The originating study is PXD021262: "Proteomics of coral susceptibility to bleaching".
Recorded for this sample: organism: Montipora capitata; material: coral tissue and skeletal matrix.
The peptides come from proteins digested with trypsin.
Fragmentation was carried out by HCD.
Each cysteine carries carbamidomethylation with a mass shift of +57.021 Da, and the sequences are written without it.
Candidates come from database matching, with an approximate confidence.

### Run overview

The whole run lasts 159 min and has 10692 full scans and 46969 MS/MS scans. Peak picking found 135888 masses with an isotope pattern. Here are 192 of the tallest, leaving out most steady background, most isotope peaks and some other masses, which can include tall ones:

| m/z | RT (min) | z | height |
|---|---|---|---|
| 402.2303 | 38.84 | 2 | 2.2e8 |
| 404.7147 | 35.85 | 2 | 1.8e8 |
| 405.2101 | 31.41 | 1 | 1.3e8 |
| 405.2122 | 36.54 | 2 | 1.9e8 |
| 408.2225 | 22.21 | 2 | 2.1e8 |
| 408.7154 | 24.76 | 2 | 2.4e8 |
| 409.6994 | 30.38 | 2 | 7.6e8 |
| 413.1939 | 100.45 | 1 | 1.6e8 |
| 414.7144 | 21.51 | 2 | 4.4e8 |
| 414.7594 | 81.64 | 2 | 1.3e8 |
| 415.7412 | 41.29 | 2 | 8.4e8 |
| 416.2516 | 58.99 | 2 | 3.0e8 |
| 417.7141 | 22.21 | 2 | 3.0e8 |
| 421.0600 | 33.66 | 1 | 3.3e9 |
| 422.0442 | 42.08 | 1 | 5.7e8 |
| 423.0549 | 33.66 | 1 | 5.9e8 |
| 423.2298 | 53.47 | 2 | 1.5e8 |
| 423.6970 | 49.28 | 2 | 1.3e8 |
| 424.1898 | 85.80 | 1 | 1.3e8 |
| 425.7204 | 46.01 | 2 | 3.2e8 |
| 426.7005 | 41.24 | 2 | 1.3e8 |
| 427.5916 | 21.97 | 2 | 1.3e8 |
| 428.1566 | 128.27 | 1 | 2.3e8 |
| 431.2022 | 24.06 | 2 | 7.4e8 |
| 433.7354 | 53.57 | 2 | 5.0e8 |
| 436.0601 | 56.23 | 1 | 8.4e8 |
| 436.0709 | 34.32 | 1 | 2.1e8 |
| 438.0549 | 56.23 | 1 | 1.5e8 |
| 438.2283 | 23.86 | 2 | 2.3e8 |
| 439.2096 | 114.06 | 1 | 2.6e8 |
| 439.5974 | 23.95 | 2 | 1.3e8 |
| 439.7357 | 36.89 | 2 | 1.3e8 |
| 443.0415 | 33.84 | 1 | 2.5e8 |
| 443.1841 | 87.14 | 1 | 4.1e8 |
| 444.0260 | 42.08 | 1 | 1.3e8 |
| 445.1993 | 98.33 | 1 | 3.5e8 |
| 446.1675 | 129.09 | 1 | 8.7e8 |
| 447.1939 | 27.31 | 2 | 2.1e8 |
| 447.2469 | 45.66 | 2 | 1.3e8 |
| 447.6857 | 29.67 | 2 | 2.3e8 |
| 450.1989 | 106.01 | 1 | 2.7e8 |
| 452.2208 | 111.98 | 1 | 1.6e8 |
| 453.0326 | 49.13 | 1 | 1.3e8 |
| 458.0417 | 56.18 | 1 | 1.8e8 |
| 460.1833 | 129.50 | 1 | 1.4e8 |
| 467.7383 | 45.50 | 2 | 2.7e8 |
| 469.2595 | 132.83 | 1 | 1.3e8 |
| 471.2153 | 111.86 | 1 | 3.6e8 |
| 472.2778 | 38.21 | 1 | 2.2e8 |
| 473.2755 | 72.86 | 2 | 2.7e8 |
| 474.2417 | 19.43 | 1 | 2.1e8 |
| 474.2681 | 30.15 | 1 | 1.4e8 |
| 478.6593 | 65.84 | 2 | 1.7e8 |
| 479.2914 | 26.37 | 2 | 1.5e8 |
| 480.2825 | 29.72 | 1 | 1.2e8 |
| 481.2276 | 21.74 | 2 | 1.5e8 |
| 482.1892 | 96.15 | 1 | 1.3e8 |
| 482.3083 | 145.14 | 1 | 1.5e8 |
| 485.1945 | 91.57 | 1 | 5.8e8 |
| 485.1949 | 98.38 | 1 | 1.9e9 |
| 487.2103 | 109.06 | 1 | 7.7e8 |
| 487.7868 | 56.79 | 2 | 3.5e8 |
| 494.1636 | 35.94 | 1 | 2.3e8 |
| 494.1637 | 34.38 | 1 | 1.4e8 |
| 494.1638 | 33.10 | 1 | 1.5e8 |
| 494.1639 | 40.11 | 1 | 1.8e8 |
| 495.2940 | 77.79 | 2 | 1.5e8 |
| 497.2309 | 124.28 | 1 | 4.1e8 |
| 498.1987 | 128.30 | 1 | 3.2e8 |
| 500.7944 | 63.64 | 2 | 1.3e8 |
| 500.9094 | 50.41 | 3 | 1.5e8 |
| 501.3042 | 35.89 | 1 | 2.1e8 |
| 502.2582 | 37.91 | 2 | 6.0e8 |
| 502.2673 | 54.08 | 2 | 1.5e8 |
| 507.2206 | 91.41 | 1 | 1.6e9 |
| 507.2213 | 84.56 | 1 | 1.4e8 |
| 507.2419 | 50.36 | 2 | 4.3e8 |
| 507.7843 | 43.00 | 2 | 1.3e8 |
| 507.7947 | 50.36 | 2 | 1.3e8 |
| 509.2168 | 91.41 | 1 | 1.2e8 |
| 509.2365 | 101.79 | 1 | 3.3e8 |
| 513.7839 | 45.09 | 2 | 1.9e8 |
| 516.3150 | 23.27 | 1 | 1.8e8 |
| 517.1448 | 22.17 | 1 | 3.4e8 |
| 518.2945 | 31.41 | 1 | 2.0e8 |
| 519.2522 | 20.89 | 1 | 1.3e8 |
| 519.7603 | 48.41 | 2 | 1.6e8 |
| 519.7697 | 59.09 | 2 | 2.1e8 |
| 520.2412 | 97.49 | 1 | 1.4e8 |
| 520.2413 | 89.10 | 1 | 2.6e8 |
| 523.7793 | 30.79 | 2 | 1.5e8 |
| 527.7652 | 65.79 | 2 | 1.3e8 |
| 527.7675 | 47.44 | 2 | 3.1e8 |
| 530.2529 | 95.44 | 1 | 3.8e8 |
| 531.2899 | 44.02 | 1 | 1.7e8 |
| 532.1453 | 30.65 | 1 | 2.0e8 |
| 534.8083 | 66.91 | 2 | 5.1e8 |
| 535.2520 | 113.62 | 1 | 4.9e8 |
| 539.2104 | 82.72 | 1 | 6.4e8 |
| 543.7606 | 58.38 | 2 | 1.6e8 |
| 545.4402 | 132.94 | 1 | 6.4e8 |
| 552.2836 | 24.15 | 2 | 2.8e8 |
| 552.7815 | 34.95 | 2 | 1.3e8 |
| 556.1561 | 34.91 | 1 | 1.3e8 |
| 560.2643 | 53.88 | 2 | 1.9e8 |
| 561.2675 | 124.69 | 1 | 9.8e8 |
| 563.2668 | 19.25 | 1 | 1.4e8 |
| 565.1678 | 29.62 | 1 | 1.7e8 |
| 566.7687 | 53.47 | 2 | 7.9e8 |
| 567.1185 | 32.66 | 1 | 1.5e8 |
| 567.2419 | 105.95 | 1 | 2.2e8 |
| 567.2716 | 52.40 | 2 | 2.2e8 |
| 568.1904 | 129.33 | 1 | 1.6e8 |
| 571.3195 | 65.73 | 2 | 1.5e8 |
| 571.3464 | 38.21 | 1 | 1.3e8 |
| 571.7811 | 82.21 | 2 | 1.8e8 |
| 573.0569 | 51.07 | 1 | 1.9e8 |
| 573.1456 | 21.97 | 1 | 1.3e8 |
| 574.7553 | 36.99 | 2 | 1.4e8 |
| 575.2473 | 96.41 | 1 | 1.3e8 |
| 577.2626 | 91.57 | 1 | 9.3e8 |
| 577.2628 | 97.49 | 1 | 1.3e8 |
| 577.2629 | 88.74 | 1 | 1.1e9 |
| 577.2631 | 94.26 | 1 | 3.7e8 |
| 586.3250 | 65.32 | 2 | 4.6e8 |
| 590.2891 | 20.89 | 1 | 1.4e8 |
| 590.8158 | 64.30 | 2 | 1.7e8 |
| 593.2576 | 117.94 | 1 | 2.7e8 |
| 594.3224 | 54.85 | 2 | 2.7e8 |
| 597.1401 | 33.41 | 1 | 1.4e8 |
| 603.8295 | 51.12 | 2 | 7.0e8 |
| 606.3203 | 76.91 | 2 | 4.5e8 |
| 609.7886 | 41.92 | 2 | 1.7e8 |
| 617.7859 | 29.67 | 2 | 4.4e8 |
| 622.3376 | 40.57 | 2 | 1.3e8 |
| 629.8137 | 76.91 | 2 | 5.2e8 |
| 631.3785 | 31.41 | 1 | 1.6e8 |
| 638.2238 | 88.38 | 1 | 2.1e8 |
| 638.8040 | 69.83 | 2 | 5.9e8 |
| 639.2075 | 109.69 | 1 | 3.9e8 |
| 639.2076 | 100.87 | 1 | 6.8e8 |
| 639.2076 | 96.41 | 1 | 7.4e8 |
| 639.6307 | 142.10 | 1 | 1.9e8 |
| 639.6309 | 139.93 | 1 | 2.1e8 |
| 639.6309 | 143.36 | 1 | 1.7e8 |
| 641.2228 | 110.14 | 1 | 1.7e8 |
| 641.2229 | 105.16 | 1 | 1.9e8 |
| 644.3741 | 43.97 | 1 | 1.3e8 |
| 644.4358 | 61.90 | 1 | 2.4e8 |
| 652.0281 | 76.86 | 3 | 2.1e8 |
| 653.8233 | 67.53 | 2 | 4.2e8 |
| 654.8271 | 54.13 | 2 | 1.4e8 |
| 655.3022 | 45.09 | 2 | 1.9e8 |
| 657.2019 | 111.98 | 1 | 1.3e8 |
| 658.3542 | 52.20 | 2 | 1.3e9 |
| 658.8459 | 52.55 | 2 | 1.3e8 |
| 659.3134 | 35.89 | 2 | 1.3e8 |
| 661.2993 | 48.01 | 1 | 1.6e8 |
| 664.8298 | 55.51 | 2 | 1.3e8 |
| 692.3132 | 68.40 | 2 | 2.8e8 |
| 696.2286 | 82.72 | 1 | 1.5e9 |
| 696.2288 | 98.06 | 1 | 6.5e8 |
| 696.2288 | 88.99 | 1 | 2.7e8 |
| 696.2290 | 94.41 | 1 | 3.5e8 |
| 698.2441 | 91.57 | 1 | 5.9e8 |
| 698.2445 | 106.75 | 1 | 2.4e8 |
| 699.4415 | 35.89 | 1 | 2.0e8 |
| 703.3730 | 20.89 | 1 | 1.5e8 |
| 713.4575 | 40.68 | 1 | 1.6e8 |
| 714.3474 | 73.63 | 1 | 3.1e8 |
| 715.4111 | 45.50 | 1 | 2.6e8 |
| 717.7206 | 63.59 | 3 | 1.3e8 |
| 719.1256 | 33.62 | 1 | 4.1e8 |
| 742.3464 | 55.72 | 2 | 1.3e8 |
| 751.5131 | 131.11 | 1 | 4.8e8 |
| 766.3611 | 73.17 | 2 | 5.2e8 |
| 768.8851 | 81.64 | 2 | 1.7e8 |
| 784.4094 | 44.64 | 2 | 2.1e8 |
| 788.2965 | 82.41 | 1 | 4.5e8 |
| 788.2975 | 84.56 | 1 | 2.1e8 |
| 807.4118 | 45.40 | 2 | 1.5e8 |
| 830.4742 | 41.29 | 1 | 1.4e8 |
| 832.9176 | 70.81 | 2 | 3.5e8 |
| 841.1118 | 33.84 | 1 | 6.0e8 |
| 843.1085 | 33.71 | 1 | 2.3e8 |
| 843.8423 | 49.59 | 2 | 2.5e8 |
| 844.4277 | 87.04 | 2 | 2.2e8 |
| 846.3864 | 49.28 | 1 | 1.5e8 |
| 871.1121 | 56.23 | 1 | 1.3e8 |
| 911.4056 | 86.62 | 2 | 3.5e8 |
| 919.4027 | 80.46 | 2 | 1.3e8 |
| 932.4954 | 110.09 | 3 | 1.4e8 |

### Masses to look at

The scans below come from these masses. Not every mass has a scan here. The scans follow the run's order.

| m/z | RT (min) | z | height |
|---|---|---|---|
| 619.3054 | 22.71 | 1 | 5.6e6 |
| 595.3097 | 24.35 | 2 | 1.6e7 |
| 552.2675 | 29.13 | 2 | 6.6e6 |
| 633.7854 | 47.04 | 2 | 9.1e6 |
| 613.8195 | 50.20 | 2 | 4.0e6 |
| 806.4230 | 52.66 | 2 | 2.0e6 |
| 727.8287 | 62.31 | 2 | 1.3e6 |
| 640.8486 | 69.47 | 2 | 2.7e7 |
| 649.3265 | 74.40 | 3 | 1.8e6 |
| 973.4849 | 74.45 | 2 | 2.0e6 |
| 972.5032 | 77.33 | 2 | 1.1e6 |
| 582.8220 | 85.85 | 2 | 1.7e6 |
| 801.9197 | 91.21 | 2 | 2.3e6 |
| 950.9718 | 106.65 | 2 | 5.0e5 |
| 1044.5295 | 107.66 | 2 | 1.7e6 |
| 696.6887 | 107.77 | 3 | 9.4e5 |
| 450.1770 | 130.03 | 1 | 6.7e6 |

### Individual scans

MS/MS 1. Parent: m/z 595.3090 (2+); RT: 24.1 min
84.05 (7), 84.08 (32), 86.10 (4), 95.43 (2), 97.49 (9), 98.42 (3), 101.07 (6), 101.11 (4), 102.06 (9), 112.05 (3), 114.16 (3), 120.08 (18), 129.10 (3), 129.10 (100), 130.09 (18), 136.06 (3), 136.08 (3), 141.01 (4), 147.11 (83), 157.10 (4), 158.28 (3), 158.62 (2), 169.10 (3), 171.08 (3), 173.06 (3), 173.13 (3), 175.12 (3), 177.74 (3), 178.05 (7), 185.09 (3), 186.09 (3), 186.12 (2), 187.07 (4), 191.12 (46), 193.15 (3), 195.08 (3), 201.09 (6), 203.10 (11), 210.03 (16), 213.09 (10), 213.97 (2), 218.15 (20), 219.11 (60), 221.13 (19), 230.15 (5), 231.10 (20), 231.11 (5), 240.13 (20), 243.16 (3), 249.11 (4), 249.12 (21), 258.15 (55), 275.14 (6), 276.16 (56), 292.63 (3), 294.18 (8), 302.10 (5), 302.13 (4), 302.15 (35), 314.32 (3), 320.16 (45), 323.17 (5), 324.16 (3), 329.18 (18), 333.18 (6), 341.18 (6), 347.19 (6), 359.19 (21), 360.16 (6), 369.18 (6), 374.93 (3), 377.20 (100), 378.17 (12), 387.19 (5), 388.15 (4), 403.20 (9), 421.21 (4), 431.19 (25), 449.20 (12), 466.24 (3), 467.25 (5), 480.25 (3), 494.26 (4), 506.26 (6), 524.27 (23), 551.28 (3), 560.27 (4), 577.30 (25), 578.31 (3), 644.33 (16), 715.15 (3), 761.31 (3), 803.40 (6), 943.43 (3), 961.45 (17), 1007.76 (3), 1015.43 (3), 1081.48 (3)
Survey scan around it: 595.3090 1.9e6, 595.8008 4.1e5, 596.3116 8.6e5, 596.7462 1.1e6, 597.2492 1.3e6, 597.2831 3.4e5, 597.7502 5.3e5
Top hit: unassigned

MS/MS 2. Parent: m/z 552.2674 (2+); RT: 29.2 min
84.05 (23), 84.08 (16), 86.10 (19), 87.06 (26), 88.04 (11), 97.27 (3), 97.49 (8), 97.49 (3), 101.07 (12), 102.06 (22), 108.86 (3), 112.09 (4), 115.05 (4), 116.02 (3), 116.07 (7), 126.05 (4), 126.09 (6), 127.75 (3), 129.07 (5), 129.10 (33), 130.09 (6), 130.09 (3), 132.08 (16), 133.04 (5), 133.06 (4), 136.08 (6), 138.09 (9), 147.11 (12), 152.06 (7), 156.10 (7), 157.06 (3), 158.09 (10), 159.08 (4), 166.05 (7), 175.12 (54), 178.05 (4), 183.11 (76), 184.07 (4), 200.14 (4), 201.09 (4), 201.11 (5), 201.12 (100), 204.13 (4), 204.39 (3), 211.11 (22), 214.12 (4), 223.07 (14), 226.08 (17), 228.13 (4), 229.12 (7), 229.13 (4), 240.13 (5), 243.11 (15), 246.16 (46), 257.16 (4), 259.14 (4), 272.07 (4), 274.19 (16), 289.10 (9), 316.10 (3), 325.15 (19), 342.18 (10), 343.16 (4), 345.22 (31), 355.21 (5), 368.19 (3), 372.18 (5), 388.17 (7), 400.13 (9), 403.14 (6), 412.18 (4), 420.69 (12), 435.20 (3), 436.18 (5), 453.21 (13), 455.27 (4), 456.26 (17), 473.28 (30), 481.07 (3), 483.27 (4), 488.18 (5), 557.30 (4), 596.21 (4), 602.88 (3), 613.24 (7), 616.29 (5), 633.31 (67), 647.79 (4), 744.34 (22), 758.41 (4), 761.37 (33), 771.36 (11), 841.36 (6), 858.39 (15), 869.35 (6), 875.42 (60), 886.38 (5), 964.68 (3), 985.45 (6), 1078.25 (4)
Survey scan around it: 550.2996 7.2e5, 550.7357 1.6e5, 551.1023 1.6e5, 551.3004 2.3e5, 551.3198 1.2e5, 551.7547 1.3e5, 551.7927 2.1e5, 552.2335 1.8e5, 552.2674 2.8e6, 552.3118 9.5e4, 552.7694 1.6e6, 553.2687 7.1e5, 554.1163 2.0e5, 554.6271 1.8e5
Top hit: EVNQCQVAR (confident, 99%)
Explained peaks: 175.12 = y(1), 246.16 = y(2), 345.22 = y(3), 473.28 = y(4), 633.31 = y(5), 761.37 = y(6), 875.42 = y(7), 229.12 = b(2), 343.16 = b(3), 158.09 = y(1)-NH3, 229.13 = y(2)-NH3, 455.27 = y(4)-H2O, 456.26 = y(4)-NH3, 616.29 = y(5)-NH3, 744.34 = y(6)-NH3, 211.11 = b(2)-H2O, 325.15 = b(3)-H2O, 453.21 = b(4)-H2O, 613.24 = b(5)-H2O, 102.06 = a(1), 201.12 = a(2), 200.14 = QV-CO internal, 214.12 = VN internal, 228.13 = QV internal, 243.11 = NQ internal, 289.10 = QC internal, 342.18 = VNQ internal, 388.17 = CQV internal, 403.14 = NQC internal, 84.05 = imm. E-H2O, 87.06 = imm. N, 101.07 = imm. Q, 112.09 = imm. R-NH3, 133.04 = imm. C(cam)

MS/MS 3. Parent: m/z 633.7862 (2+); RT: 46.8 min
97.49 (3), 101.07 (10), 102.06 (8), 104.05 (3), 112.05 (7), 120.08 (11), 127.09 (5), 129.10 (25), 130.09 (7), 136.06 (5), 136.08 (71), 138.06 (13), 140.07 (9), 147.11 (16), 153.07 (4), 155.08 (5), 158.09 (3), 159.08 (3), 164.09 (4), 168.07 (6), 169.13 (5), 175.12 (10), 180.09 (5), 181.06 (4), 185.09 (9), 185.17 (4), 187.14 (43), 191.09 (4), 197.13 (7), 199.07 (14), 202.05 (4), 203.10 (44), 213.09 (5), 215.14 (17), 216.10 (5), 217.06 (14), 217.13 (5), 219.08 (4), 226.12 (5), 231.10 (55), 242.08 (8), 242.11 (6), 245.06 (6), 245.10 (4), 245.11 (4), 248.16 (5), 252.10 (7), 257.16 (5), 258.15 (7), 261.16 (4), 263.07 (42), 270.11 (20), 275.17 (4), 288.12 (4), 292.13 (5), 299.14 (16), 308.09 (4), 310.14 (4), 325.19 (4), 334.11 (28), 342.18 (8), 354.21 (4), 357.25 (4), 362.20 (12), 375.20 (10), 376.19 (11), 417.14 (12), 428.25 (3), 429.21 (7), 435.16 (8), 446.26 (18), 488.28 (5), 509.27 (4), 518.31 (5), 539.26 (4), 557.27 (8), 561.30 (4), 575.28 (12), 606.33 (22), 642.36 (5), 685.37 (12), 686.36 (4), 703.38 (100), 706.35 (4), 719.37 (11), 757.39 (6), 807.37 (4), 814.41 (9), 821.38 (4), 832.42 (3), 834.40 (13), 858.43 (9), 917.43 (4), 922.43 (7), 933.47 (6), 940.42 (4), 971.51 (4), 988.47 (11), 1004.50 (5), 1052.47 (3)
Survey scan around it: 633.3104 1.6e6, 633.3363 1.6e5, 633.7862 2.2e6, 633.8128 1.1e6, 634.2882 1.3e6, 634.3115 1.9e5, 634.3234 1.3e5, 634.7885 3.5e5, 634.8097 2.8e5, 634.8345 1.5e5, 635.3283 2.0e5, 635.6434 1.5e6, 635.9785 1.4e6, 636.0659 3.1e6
Top hit: MDSTEPPFSQK (confident, 99%)
Explained peaks: 147.11 = y(1), 275.17 = y(2), 362.20 = y(3), 509.27 = y(4), 606.33 = y(5), 703.38 = y(6), 832.42 = y(7), 933.47 = y(8), 334.11 = b(3), 435.16 = b(4), 129.10 = y(1)-H2O, 130.09 = y(1)-NH3, 257.16 = y(2)-H2O, 258.15 = y(2)-NH3, 685.37 = y(6)-H2O, 686.36 = y(6)-NH3, 814.41 = y(7)-H2O, 417.14 = b(4)-H2O, 219.08 = a(2), 342.18 = PPF internal, 429.21 = PPFS internal, 557.27 = PPFSQ internal, 101.07 = imm. Q, 102.06 = imm. E, 104.05 = imm. M, 120.08 = imm. F

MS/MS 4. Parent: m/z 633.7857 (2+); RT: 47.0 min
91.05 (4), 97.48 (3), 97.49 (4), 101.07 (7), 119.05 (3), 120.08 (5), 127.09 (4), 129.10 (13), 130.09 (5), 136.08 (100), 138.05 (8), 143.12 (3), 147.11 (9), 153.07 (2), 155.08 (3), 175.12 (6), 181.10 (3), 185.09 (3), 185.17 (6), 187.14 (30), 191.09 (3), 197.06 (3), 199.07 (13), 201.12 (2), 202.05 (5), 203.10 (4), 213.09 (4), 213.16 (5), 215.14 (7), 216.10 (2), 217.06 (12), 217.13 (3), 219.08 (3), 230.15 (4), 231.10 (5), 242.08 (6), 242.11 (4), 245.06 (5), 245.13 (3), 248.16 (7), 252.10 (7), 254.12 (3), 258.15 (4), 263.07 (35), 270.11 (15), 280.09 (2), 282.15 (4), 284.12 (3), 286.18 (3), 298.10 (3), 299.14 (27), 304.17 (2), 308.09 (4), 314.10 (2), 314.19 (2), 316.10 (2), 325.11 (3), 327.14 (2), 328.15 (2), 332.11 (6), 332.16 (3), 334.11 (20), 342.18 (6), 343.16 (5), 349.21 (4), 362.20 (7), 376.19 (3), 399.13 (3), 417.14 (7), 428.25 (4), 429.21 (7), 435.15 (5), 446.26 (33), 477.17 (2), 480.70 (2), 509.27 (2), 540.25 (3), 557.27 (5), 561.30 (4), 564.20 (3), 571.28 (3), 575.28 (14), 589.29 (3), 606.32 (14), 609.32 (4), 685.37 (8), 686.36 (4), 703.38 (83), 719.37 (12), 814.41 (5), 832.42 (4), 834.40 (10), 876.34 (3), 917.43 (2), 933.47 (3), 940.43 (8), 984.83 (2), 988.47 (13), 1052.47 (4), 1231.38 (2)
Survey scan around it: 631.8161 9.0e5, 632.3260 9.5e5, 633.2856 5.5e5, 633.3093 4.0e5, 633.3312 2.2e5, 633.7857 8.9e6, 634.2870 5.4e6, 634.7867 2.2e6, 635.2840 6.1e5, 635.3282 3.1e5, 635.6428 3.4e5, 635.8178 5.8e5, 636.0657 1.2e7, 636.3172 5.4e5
Same precursor as scan 3 and at about the same time. Shared peaks include scan 3's b(4), y(1), y(3), y(4), y(5), y(6), y(7) and y(8).
Top hit: MDSTEPPFSQK (fairly confident, 90%)
Explained peaks: 147.11 = y(1), 362.20 = y(3), 509.27 = y(4), 606.32 = y(5), 703.38 = y(6), 832.42 = y(7), 933.47 = y(8), 334.11 = b(3), 435.15 = b(4), 564.20 = b(5), 129.10 = y(1)-H2O, 130.09 = y(1)-NH3, 258.15 = y(2)-NH3, 685.37 = y(6)-H2O, 686.36 = y(6)-NH3, 814.41 = y(7)-H2O, 316.10 = b(3)-H2O, 417.14 = b(4)-H2O, 219.08 = a(2), 328.15 = TEP internal, 332.16 = PFS internal, 342.18 = PPF internal, 429.21 = PPFS internal, 557.27 = PPFSQ internal, 101.07 = imm. Q, 120.08 = imm. F

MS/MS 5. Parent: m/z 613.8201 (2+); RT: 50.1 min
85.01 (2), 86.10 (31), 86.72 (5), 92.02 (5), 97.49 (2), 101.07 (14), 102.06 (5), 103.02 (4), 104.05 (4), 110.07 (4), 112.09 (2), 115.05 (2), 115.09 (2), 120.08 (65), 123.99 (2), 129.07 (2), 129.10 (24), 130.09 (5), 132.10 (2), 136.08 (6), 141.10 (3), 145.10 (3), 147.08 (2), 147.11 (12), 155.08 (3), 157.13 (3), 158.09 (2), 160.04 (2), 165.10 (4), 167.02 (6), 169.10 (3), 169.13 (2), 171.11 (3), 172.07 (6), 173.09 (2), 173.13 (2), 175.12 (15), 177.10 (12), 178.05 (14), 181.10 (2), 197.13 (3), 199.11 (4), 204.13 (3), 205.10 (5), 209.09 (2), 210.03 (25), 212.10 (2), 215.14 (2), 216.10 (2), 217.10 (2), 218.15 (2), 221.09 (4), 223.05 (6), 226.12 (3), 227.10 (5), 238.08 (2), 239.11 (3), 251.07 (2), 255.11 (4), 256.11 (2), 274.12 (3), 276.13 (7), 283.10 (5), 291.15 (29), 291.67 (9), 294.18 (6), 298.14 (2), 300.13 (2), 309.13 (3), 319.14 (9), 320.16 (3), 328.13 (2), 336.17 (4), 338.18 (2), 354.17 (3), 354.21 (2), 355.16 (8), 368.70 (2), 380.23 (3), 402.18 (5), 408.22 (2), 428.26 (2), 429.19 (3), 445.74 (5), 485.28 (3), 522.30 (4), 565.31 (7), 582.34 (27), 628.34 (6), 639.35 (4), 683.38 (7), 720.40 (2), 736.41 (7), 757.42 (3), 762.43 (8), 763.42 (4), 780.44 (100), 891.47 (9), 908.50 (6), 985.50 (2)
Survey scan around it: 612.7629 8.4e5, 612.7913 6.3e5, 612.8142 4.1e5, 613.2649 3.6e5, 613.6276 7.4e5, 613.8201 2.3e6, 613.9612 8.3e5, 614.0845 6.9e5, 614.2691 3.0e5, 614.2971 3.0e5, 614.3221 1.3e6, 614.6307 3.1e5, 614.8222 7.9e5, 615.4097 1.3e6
Top hit: GGGFQPTPGGPVR (confident, 99%)
Explained peaks: 175.12 = y(1), 428.26 = y(4), 485.28 = y(5), 582.34 = y(6), 291.67 = y(6)^2, 683.38 = y(7), 780.44 = y(8), 908.50 = y(9), 115.05 = b(2), 172.07 = b(3), 319.14 = b(4), 158.09 = y(1)-NH3, 354.21 = y(3)-NH3, 565.31 = y(6)-NH3, 762.43 = y(8)-H2O, 891.47 = y(9)-NH3, 445.74 = y(9)-H2O^2, 429.19 = b(5)-H2O, 291.15 = a(4), 155.08 = PG internal, 169.13 = PV-CO internal, 171.11 = PT-CO internal, 177.10 = GF-CO internal, 181.10 = PT-H2O internal, 197.13 = PV internal, 199.11 = PT internal, 205.10 = GF internal, 212.10 = PGG internal, 226.12 = QP internal, 276.13 = FQ internal, 408.22 = PGGPV internal, 101.07 = imm. Q, 112.09 = imm. R-NH3, 120.08 = imm. F

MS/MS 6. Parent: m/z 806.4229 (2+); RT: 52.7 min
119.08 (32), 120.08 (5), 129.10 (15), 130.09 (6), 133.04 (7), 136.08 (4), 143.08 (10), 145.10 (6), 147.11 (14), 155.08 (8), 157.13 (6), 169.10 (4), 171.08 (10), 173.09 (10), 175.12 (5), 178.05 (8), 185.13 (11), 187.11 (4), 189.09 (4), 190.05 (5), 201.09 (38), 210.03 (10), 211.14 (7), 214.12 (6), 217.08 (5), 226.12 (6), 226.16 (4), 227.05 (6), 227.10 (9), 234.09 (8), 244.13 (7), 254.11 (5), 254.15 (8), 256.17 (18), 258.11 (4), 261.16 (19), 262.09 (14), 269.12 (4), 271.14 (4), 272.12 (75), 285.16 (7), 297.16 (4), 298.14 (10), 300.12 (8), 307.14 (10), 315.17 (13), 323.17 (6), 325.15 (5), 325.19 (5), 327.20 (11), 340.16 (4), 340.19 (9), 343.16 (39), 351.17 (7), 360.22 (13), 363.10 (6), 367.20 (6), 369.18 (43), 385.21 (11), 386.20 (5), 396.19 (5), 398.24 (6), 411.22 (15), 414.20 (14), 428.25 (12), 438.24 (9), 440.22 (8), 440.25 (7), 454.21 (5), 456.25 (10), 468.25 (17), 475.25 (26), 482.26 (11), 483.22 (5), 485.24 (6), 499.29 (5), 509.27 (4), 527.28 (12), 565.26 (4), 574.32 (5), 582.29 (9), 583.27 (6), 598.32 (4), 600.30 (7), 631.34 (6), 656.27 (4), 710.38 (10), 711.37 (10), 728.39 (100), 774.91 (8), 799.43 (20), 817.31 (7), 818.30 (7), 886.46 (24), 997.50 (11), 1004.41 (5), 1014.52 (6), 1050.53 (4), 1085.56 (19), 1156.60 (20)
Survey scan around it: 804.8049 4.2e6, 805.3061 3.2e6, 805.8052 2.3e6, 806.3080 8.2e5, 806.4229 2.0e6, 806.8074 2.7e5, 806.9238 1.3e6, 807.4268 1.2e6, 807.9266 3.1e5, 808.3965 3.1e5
Top hit: AEAALAAQSAPGVDVNK (confident, 99%)
Explained peaks: 147.11 = y(1), 261.16 = y(2), 360.22 = y(3), 475.25 = y(4), 574.32 = y(5), 631.34 = y(6), 728.39 = y(7), 799.43 = y(8), 886.46 = y(9), 1014.52 = y(10), 1085.56 = y(11), 1156.60 = y(12), 201.09 = b(2), 272.12 = b(3), 343.16 = b(4), 456.25 = b(5), 527.28 = b(6), 598.32 = b(7), 129.10 = y(1)-H2O, 130.09 = y(1)-NH3, 710.38 = y(7)-H2O, 711.37 = y(7)-NH3, 997.50 = y(10)-NH3, 254.11 = b(3)-H2O, 325.15 = b(4)-H2O, 438.24 = b(5)-H2O, 509.27 = b(6)-H2O, 173.09 = a(2), 244.13 = a(3), 315.17 = a(4), 428.25 = a(5), 499.29 = a(6), 143.08 = AA internal, 155.08 = PG internal, 157.13 = AL-CO internal, 169.10 = AP internal, 185.13 = AL internal, 214.12 = VN internal, 226.12 = APG internal, 254.15 = PGV internal, 256.17 = AAL internal, 271.14 = AAQ internal, 325.19 = APGV internal, 327.20 = AALA internal, 369.18 = PGVD internal, 385.21 = EAAL internal, 468.25 = PGVDV internal, 582.29 = PGVDVN internal

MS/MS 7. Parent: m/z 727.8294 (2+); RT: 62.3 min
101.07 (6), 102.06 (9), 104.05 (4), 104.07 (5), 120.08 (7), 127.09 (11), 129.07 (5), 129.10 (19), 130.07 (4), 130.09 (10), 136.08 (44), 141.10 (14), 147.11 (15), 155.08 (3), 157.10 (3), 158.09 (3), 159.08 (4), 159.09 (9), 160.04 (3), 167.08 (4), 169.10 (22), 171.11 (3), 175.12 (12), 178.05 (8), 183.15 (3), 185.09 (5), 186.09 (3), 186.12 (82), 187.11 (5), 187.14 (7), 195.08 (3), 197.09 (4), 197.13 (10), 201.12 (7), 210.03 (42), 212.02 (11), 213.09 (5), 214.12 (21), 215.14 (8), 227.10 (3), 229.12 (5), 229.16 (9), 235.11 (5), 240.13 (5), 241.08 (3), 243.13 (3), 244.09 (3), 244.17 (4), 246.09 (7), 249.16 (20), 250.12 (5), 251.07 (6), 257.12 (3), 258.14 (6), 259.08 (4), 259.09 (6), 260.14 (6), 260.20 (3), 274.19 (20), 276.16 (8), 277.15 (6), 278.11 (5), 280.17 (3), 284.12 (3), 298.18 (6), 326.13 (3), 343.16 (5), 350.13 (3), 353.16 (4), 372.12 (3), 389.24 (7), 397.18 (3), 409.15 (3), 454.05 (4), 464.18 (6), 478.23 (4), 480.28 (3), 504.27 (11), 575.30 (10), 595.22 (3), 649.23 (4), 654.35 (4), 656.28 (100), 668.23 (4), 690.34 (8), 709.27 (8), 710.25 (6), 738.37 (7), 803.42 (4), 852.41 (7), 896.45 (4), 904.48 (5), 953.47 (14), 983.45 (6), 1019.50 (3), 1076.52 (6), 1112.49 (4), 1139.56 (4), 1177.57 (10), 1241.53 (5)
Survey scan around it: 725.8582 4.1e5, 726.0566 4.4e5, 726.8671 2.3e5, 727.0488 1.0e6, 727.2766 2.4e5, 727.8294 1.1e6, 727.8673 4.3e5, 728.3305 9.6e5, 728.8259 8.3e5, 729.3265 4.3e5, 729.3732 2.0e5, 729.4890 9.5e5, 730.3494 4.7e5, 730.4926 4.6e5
Top hit: NVEEMNYADIEK (confident, 99%)
Explained peaks: 147.11 = y(1), 276.16 = y(2), 389.24 = y(3), 504.27 = y(4), 575.30 = y(5), 738.37 = y(6), 852.41 = y(7), 983.45 = y(8), 1112.49 = y(9), 1241.53 = y(10), 214.12 = b(2), 343.16 = b(3), 129.10 = y(1)-H2O, 130.09 = y(1)-NH3, 258.14 = y(2)-H2O, 197.09 = b(2)-NH3, 326.13 = b(3)-NH3, 186.12 = a(2), 350.13 = YAD internal, 409.15 = MNY internal, 464.18 = NYAD internal, 102.06 = imm. E, 104.05 = imm. M, 136.08 = imm. Y
Further peaks fit a co-eluting peptide: YLTGDTITEADVR/2 at m/z 727.36, with 175.12 = y(1), 274.19 = y(2), 277.15 = b(2), 690.34 = y(6), 803.42 = y(7), 904.48 = y(8), 1019.50 = y(9), 1076.52 = y(10), 1177.57 = y(11)

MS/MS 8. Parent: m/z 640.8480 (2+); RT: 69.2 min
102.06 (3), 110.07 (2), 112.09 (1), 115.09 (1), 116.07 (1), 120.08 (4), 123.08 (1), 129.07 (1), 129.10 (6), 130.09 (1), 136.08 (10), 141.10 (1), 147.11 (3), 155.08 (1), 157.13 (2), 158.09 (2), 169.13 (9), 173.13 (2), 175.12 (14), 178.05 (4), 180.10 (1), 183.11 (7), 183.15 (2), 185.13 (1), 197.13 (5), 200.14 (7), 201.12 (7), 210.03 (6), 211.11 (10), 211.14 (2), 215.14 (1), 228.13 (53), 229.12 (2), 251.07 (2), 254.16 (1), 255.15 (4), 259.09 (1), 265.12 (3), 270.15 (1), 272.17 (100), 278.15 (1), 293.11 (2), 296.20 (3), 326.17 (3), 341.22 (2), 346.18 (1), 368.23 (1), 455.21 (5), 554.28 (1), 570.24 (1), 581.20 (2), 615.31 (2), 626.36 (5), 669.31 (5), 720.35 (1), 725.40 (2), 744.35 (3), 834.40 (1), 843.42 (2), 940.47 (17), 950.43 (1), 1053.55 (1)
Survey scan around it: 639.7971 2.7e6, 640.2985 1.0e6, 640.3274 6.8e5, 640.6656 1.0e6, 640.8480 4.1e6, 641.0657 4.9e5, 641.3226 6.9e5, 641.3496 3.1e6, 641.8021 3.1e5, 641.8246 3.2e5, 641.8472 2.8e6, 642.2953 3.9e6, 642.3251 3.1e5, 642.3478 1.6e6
Top hit: LNIPVEEVDPR (confident, 99%)
Explained peaks: 175.12 = y(1), 272.17 = y(2), 615.31 = y(5), 744.35 = y(6), 843.42 = y(7), 940.47 = y(8), 228.13 = b(2), 341.22 = b(3), 158.09 = y(1)-NH3, 254.16 = y(2)-H2O, 255.15 = y(2)-NH3, 211.11 = b(2)-NH3, 200.14 = a(2), 169.13 = PV-CO internal, 183.15 = IP-CO internal, 197.13 = PV internal, 201.12 = VE-CO internal, 211.14 = IP internal, 229.12 = VE internal, 259.09 = EE internal, 326.17 = PVE internal, 455.21 = PVEE internal, 554.28 = PVEEV internal, 669.31 = PVEEVD internal, 102.06 = imm. E, 112.09 = imm. R-NH3

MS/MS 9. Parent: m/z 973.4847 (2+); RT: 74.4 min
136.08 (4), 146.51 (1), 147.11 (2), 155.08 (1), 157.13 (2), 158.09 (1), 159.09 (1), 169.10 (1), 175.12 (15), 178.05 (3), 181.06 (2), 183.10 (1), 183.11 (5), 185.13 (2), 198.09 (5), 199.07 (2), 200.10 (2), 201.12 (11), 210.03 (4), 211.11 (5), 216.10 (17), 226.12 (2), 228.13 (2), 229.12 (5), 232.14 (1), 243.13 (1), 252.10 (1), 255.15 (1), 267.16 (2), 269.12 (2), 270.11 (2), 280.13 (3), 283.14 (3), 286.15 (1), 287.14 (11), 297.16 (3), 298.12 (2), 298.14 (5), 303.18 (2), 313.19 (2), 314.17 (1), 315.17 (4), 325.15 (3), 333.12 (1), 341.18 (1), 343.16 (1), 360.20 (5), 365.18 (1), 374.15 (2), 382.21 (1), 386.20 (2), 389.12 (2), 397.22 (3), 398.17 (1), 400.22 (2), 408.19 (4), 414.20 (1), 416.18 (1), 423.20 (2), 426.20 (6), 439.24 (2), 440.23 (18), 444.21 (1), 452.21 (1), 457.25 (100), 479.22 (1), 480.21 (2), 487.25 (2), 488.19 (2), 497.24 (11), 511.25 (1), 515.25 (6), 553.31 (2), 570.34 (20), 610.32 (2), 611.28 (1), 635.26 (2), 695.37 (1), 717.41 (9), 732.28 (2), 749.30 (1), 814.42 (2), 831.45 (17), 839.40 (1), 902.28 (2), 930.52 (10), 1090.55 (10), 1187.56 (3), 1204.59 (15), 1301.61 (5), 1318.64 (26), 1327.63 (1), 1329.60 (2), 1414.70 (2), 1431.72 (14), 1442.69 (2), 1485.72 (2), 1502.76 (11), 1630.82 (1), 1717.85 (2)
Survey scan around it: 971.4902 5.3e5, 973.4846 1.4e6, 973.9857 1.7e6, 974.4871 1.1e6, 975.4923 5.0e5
Top hit: EVSQALNNCVNFLPGQR (confident, 99%)
Explained peaks: 175.12 = y(1), 303.18 = y(2), 360.20 = y(3), 457.25 = y(4), 570.34 = y(5), 717.41 = y(6), 831.45 = y(7), 930.52 = y(8), 1090.55 = y(9), 1204.59 = y(10), 1318.64 = y(11), 1431.72 = y(12), 1502.76 = y(13), 1630.82 = y(14), 1717.85 = y(15), 229.12 = b(2), 444.21 = b(4), 515.25 = b(5), 158.09 = y(1)-NH3, 286.15 = y(2)-NH3, 439.24 = y(4)-H2O, 440.23 = y(4)-NH3, 553.31 = y(5)-NH3, 814.42 = y(7)-NH3, 1187.56 = y(10)-NH3, 1301.61 = y(11)-NH3, 1414.70 = y(12)-NH3, 1485.72 = y(13)-NH3, 211.11 = b(2)-H2O, 298.14 = b(3)-H2O, 426.20 = b(4)-H2O, 497.24 = b(5)-H2O, 610.32 = b(6)-H2O, 201.12 = a(2), 487.25 = a(5), 155.08 = PG internal, 157.13 = AL-CO internal, 185.13 = AL internal, 198.09 = SQ-H2O internal, 200.10 = QA internal, 216.10 = SQ internal, 228.13 = LN internal, 269.12 = SQA-H2O internal, 283.14 = PGQ internal, 287.14 = SQA internal, 297.16 = VSQ-H2O internal, 313.19 = QAL internal, 315.17 = VSQ internal, 374.15 = NCV internal, 386.20 = VSQA internal, 389.12 = NNC internal, 400.22 = SQAL internal, 488.19 = NNCV internal

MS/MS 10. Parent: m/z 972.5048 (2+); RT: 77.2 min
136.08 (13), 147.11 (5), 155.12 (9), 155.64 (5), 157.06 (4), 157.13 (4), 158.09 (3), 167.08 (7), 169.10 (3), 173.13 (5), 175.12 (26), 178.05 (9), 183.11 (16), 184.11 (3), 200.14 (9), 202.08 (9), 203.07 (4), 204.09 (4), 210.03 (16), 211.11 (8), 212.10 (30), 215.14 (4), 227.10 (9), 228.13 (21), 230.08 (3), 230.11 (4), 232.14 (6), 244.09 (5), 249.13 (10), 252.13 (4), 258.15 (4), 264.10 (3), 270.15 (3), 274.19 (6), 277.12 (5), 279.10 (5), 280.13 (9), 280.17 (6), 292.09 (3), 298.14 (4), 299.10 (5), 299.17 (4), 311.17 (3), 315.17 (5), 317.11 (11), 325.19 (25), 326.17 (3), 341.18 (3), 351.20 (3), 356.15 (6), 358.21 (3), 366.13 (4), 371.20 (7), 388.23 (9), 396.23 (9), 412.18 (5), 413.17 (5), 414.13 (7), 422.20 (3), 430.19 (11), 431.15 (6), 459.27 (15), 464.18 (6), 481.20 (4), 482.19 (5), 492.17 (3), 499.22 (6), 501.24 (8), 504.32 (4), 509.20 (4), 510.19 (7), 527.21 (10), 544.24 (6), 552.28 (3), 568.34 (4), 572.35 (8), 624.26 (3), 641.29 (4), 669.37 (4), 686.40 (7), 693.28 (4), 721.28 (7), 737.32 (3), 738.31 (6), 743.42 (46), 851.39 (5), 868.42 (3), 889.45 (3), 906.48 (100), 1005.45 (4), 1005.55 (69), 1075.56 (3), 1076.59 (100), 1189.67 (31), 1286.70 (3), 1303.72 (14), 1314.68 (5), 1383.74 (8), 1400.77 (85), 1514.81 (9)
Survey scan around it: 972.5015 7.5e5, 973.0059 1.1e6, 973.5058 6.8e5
Top hit: LNSDNPNLAVYGNLANVR (confident, 99%)
Explained peaks: 175.12 = y(1), 274.19 = y(2), 388.23 = y(3), 459.27 = y(4), 572.35 = y(5), 686.40 = y(6), 743.42 = y(7), 906.48 = y(8), 1005.55 = y(9), 1076.59 = y(10), 1189.67 = y(11), 1303.72 = y(12), 1400.77 = y(13), 1514.81 = y(14), 228.13 = b(2), 315.17 = b(3), 430.19 = b(4), 544.24 = b(5), 641.29 = b(6), 868.42 = b(8), 158.09 = y(1)-NH3, 371.20 = y(3)-NH3, 669.37 = y(6)-NH3, 889.45 = y(8)-NH3, 1286.70 = y(12)-NH3, 1383.74 = y(13)-NH3, 211.11 = b(2)-NH3, 298.14 = b(3)-NH3, 412.18 = b(4)-H2O, 413.17 = b(4)-NH3, 527.21 = b(5)-NH3, 624.26 = b(6)-NH3, 737.32 = b(7)-H2O, 738.31 = b(7)-NH3, 851.39 = b(8)-NH3, 200.14 = a(2), 184.11 = NP-CO internal, 202.08 = NS internal, 203.07 = SD internal, 212.10 = NP internal, 230.08 = DN internal, 299.10 = NSD-H2O internal, 299.17 = NLA internal, 317.11 = NSD internal, 325.19 = PNL internal, 396.23 = PNLA internal, 431.15 = NSDN internal, 136.08 = imm. Y

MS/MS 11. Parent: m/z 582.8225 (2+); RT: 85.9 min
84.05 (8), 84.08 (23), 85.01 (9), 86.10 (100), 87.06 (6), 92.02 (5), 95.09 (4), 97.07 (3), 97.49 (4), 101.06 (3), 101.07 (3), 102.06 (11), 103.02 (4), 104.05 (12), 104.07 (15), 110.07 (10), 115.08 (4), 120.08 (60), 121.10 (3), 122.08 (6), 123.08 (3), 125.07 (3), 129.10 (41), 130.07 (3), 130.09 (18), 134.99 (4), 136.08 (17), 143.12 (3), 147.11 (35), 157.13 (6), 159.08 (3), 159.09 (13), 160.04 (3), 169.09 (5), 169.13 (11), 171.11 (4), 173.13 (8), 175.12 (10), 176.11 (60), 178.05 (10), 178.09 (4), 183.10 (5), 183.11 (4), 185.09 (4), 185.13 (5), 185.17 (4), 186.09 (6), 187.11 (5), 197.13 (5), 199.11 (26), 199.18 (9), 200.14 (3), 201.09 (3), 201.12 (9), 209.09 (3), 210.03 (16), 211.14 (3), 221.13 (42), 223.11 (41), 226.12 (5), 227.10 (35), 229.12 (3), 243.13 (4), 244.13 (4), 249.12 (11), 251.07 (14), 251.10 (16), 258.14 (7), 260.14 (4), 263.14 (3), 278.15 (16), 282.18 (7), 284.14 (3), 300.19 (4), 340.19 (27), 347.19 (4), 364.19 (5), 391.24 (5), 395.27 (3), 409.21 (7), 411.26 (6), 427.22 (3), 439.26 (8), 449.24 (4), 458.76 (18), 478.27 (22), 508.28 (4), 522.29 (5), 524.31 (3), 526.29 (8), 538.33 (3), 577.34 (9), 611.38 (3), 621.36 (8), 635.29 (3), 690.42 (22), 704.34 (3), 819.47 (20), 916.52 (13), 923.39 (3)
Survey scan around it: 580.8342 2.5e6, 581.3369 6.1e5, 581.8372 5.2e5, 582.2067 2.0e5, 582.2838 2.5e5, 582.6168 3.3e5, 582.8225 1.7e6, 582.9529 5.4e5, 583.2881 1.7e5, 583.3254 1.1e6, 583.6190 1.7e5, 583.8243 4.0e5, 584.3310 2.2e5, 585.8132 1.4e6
Top hit: FTPELVSIMK (confident, 99%)
Explained peaks: 147.11 = y(1), 278.15 = y(2), 391.24 = y(3), 478.27 = y(4), 577.34 = y(5), 690.42 = y(6), 819.47 = y(7), 916.52 = y(8), 458.76 = y(8)^2, 249.12 = b(2), 129.10 = y(1)-H2O, 130.09 = y(1)-NH3, 260.14 = y(2)-H2O, 221.13 = a(2), 282.18 = LVS-H2O internal, 300.19 = LVS internal, 340.19 = PEL internal, 439.26 = PELV internal, 526.29 = PELVS internal, 84.05 = imm. E-H2O, 84.08 = imm. K-NH3, 86.10 = imm. L/I, 102.06 = imm. E, 104.05 = imm. M, 120.08 = imm. F

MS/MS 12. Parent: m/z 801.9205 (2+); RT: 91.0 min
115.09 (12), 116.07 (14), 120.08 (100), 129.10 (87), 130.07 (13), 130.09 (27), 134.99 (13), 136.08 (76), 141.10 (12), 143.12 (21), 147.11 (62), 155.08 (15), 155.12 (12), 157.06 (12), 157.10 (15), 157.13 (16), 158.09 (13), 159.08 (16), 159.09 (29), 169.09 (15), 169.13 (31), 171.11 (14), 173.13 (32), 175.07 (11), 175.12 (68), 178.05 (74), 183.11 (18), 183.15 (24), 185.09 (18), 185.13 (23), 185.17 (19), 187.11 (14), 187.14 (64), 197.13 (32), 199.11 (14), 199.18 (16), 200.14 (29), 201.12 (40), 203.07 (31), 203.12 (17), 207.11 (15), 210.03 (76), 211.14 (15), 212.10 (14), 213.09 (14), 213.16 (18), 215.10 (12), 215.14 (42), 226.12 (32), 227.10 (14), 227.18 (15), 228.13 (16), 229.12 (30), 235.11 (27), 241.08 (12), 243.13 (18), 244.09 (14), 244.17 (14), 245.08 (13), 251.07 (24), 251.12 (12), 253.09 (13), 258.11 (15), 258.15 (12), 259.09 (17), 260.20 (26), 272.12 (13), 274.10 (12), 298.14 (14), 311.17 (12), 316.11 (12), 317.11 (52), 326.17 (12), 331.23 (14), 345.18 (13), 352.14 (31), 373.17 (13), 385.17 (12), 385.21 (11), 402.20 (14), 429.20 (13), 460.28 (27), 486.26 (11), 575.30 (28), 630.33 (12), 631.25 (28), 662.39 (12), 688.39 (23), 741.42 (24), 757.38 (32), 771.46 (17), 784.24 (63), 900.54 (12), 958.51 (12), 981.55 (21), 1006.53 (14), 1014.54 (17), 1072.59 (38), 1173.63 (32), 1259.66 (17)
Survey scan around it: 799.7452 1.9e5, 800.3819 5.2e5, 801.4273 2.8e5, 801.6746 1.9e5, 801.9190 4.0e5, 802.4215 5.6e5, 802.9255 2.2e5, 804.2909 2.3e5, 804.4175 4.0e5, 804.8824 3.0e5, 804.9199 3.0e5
Top hit: SDNLTGDVLLDEALK (confident, 99%)
Explained peaks: 147.11 = y(1), 260.20 = y(2), 331.23 = y(3), 460.28 = y(4), 575.30 = y(5), 688.39 = y(6), 900.54 = y(8), 1072.59 = y(10), 1173.63 = y(11), 203.07 = b(2), 317.11 = b(3), 129.10 = y(1)-H2O, 130.09 = y(1)-NH3, 175.07 = a(2)

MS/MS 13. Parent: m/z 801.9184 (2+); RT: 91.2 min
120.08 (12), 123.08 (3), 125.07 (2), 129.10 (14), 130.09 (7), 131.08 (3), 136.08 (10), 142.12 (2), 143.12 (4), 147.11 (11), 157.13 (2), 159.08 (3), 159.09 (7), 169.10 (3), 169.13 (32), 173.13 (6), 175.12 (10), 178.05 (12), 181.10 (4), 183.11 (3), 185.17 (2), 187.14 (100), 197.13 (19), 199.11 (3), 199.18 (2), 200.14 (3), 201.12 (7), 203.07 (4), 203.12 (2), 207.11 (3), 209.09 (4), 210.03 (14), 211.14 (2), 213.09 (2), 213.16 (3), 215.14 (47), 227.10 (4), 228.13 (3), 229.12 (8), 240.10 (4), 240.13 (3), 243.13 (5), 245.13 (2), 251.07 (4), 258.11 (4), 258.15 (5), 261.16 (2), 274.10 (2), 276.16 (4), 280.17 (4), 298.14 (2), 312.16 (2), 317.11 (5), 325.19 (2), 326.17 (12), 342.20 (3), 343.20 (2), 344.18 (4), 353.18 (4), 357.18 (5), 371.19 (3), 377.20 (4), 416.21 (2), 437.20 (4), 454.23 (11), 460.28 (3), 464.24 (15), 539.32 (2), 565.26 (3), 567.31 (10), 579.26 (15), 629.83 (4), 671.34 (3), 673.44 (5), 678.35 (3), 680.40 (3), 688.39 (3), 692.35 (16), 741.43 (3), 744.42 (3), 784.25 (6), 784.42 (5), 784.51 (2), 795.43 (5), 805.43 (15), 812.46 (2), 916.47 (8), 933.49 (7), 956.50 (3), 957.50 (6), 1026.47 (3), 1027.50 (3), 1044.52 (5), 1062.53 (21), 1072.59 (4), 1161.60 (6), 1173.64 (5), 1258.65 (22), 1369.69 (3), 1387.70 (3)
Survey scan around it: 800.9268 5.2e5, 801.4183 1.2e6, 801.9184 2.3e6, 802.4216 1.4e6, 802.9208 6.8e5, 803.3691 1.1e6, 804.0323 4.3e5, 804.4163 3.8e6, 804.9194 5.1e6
Same precursor as scan 12 and at about the same time. The peaks in common include that scan's b(2), b(3), y(1), y(4), y(6), y(10) and y(11).
Top hit: SDNLTGDVLLDEALK (leaning, 65%); or none of these (doubtful, 35%)
Explained peaks: 147.11 = y(1), 460.28 = y(4), 688.39 = y(6), 1072.59 = y(10), 1173.64 = y(11), 203.07 = b(2), 317.11 = b(3), 129.10 = y(1)-H2O, 130.09 = y(1)-NH3

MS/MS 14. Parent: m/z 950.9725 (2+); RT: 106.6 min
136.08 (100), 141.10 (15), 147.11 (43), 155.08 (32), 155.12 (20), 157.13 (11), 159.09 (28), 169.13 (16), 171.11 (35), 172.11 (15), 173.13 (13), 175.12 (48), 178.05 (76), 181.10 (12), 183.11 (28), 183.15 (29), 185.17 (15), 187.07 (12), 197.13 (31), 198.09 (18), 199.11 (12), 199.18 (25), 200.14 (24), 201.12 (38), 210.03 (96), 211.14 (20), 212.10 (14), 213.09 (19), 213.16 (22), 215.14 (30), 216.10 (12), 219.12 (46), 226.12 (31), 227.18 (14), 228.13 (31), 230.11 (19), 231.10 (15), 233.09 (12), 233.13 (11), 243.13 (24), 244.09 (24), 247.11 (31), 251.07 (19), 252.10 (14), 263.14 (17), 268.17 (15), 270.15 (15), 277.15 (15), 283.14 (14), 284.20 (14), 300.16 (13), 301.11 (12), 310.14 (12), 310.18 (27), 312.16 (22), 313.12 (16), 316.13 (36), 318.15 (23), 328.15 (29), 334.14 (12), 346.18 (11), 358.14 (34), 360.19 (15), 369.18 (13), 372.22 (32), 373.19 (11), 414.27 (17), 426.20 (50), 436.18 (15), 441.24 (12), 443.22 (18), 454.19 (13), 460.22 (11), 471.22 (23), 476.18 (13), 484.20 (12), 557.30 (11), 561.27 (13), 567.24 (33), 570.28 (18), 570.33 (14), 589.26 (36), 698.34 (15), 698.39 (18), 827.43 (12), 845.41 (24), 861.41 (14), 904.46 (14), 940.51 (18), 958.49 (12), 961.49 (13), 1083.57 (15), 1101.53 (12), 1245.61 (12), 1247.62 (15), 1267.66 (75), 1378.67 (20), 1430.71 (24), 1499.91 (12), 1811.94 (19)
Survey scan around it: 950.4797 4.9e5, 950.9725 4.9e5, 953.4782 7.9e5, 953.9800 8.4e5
Top hit: GGENIYPTEIEQFLYK (confident, 98%)
Explained peaks: 147.11 = y(1), 310.18 = y(2), 570.33 = y(4), 698.39 = y(5), 827.43 = y(6), 940.51 = y(7), 1267.66 = y(10), 1430.71 = y(11), 244.09 = b(3), 358.14 = b(4), 471.22 = b(5), 454.19 = b(5)-NH3, 216.10 = a(3), 443.22 = a(5), 136.08 = imm. Y

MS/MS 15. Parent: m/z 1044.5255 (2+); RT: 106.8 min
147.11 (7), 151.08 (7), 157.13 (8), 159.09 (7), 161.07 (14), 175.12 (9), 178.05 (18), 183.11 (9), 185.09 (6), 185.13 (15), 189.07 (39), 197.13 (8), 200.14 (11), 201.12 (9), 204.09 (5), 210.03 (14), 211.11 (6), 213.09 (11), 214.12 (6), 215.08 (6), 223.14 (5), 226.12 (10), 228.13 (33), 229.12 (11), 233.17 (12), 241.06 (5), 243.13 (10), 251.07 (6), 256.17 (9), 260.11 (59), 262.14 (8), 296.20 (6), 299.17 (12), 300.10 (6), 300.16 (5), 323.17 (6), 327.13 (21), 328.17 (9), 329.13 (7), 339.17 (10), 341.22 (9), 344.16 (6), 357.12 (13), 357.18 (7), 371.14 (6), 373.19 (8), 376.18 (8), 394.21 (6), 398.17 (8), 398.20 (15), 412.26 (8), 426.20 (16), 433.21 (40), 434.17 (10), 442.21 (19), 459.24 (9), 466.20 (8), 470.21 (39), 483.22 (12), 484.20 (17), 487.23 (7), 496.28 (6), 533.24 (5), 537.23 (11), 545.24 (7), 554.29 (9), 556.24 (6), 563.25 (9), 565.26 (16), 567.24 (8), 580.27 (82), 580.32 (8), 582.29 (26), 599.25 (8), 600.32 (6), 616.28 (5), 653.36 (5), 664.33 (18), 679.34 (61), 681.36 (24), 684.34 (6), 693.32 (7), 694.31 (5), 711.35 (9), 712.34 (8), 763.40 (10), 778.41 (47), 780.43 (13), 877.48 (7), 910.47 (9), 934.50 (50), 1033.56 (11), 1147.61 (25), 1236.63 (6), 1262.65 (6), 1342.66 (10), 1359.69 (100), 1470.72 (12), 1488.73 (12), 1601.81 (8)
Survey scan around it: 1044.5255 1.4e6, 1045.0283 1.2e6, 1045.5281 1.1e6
Top hit: GMALNLEPDNVGVVVFGNDK (confident, 99%)
Explained peaks: 147.11 = y(1), 262.14 = y(2), 376.18 = y(3), 433.21 = y(4), 580.27 = y(5), 679.34 = y(6), 778.41 = y(7), 877.48 = y(8), 934.50 = y(9), 1033.56 = y(10), 1147.61 = y(11), 1262.65 = y(12), 1359.69 = y(13), 1488.73 = y(14), 1601.81 = y(15), 189.07 = b(2), 260.11 = b(3), 373.19 = b(4), 487.23 = b(5), 600.32 = b(6), 563.25 = y(5)-NH3, 1342.66 = y(13)-NH3, 1470.72 = y(14)-H2O, 470.21 = b(5)-NH3, 711.35 = b(7)-H2O, 712.34 = b(7)-NH3, 161.07 = a(2), 459.24 = a(5), 157.13 = AL-CO internal, 185.09 = PD-CO internal, 185.13 = AL internal, 200.14 = LN-CO internal, 213.09 = PD internal, 214.12 = NV internal, 228.13 = LN internal, 243.13 = LE internal, 256.17 = VGV internal, 299.17 = ALN internal, 327.13 = PDN internal, 339.17 = NLE-H2O internal, 341.22 = LNL internal, 357.18 = NLE internal, 412.26 = ALNL internal, 426.20 = PDNV internal, 434.17 = FGND internal, 483.22 = PDNVG internal, 582.29 = PDNVGV internal

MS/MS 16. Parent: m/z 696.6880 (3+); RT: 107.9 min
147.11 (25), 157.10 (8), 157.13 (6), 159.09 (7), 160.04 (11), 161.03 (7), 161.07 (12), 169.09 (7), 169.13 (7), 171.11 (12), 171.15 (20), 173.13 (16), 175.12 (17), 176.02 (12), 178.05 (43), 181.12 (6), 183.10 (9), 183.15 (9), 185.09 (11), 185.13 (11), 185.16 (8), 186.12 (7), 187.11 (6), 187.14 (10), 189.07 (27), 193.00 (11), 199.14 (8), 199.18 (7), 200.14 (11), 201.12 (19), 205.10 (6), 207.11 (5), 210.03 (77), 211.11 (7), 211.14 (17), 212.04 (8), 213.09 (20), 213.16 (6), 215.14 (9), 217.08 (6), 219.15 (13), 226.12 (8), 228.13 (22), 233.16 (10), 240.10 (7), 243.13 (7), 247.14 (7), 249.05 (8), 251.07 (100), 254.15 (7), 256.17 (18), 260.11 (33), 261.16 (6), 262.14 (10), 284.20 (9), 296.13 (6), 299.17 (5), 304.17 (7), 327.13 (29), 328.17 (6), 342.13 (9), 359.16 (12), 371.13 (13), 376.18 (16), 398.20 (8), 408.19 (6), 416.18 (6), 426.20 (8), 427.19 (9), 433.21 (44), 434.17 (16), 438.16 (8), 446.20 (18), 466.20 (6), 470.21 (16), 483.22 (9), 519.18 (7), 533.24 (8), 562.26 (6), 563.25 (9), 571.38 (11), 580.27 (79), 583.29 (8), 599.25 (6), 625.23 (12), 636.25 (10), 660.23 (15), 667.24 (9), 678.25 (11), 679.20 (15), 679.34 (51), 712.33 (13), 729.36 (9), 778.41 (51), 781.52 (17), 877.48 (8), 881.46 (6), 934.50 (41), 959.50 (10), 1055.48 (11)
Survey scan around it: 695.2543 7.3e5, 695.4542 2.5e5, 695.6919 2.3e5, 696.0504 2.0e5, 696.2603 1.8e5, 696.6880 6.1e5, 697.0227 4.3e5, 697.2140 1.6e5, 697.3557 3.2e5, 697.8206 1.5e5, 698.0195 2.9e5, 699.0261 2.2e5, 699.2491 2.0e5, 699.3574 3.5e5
The same neutral mass as scan 15, in a different charge state. Recurring here: that scan's y(2), y(3), y(4), y(5), y(6), y(7), y(8) and y(9).
Top hit: GMALNLEPDNVGVVVFGNDK (confident, 99%)
Explained peaks: 147.11 = y(1), 262.14 = y(2), 376.18 = y(3), 433.21 = y(4), 580.27 = y(5), 679.34 = y(6), 778.41 = y(7), 877.48 = y(8), 934.50 = y(9), 189.07 = b(2), 260.11 = b(3), 729.36 = b(7), 1055.48 = b(10), 359.16 = y(3)-NH3, 416.18 = y(4)-NH3, 562.26 = y(5)-H2O, 563.25 = y(5)-NH3, 470.21 = b(5)-NH3, 583.29 = b(6)-NH3, 712.33 = b(7)-NH3, 161.07 = a(2), 256.17 = VGV internal, 299.17 = ALN internal, 304.17 = VFG internal, 327.13 = PDN internal, 342.13 = EPD internal, 426.20 = PDNV internal, 434.17 = FGND internal, 483.22 = PDNVG internal

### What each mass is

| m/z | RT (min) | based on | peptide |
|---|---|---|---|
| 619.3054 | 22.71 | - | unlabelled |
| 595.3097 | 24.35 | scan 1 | unlabelled |
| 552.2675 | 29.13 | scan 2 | EVNQCQVAR |
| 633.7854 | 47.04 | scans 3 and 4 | MDSTEPPFSQK |
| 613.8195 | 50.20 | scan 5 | GGGFQPTPGGPVR |
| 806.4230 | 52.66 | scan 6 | AEAALAAQSAPGVDVNK |
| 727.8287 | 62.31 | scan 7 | NVEEMNYADIEK |
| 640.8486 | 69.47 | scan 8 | LNIPVEEVDPR |
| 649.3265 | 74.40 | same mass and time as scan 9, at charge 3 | EVSQALNNCVNFLPGQR |
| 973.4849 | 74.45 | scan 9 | EVSQALNNCVNFLPGQR |
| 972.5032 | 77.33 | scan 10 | LNSDNPNLAVYGNLANVR |
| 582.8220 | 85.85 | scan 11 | FTPELVSIMK |
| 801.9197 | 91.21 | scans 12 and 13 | SDNLTGDVLLDEALK |
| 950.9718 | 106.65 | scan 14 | GGENIYPTEIEQFLYK |
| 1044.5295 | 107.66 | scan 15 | GMALNLEPDNVGVVVFGNDK |
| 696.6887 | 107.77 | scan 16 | GMALNLEPDNVGVVVFGNDK |
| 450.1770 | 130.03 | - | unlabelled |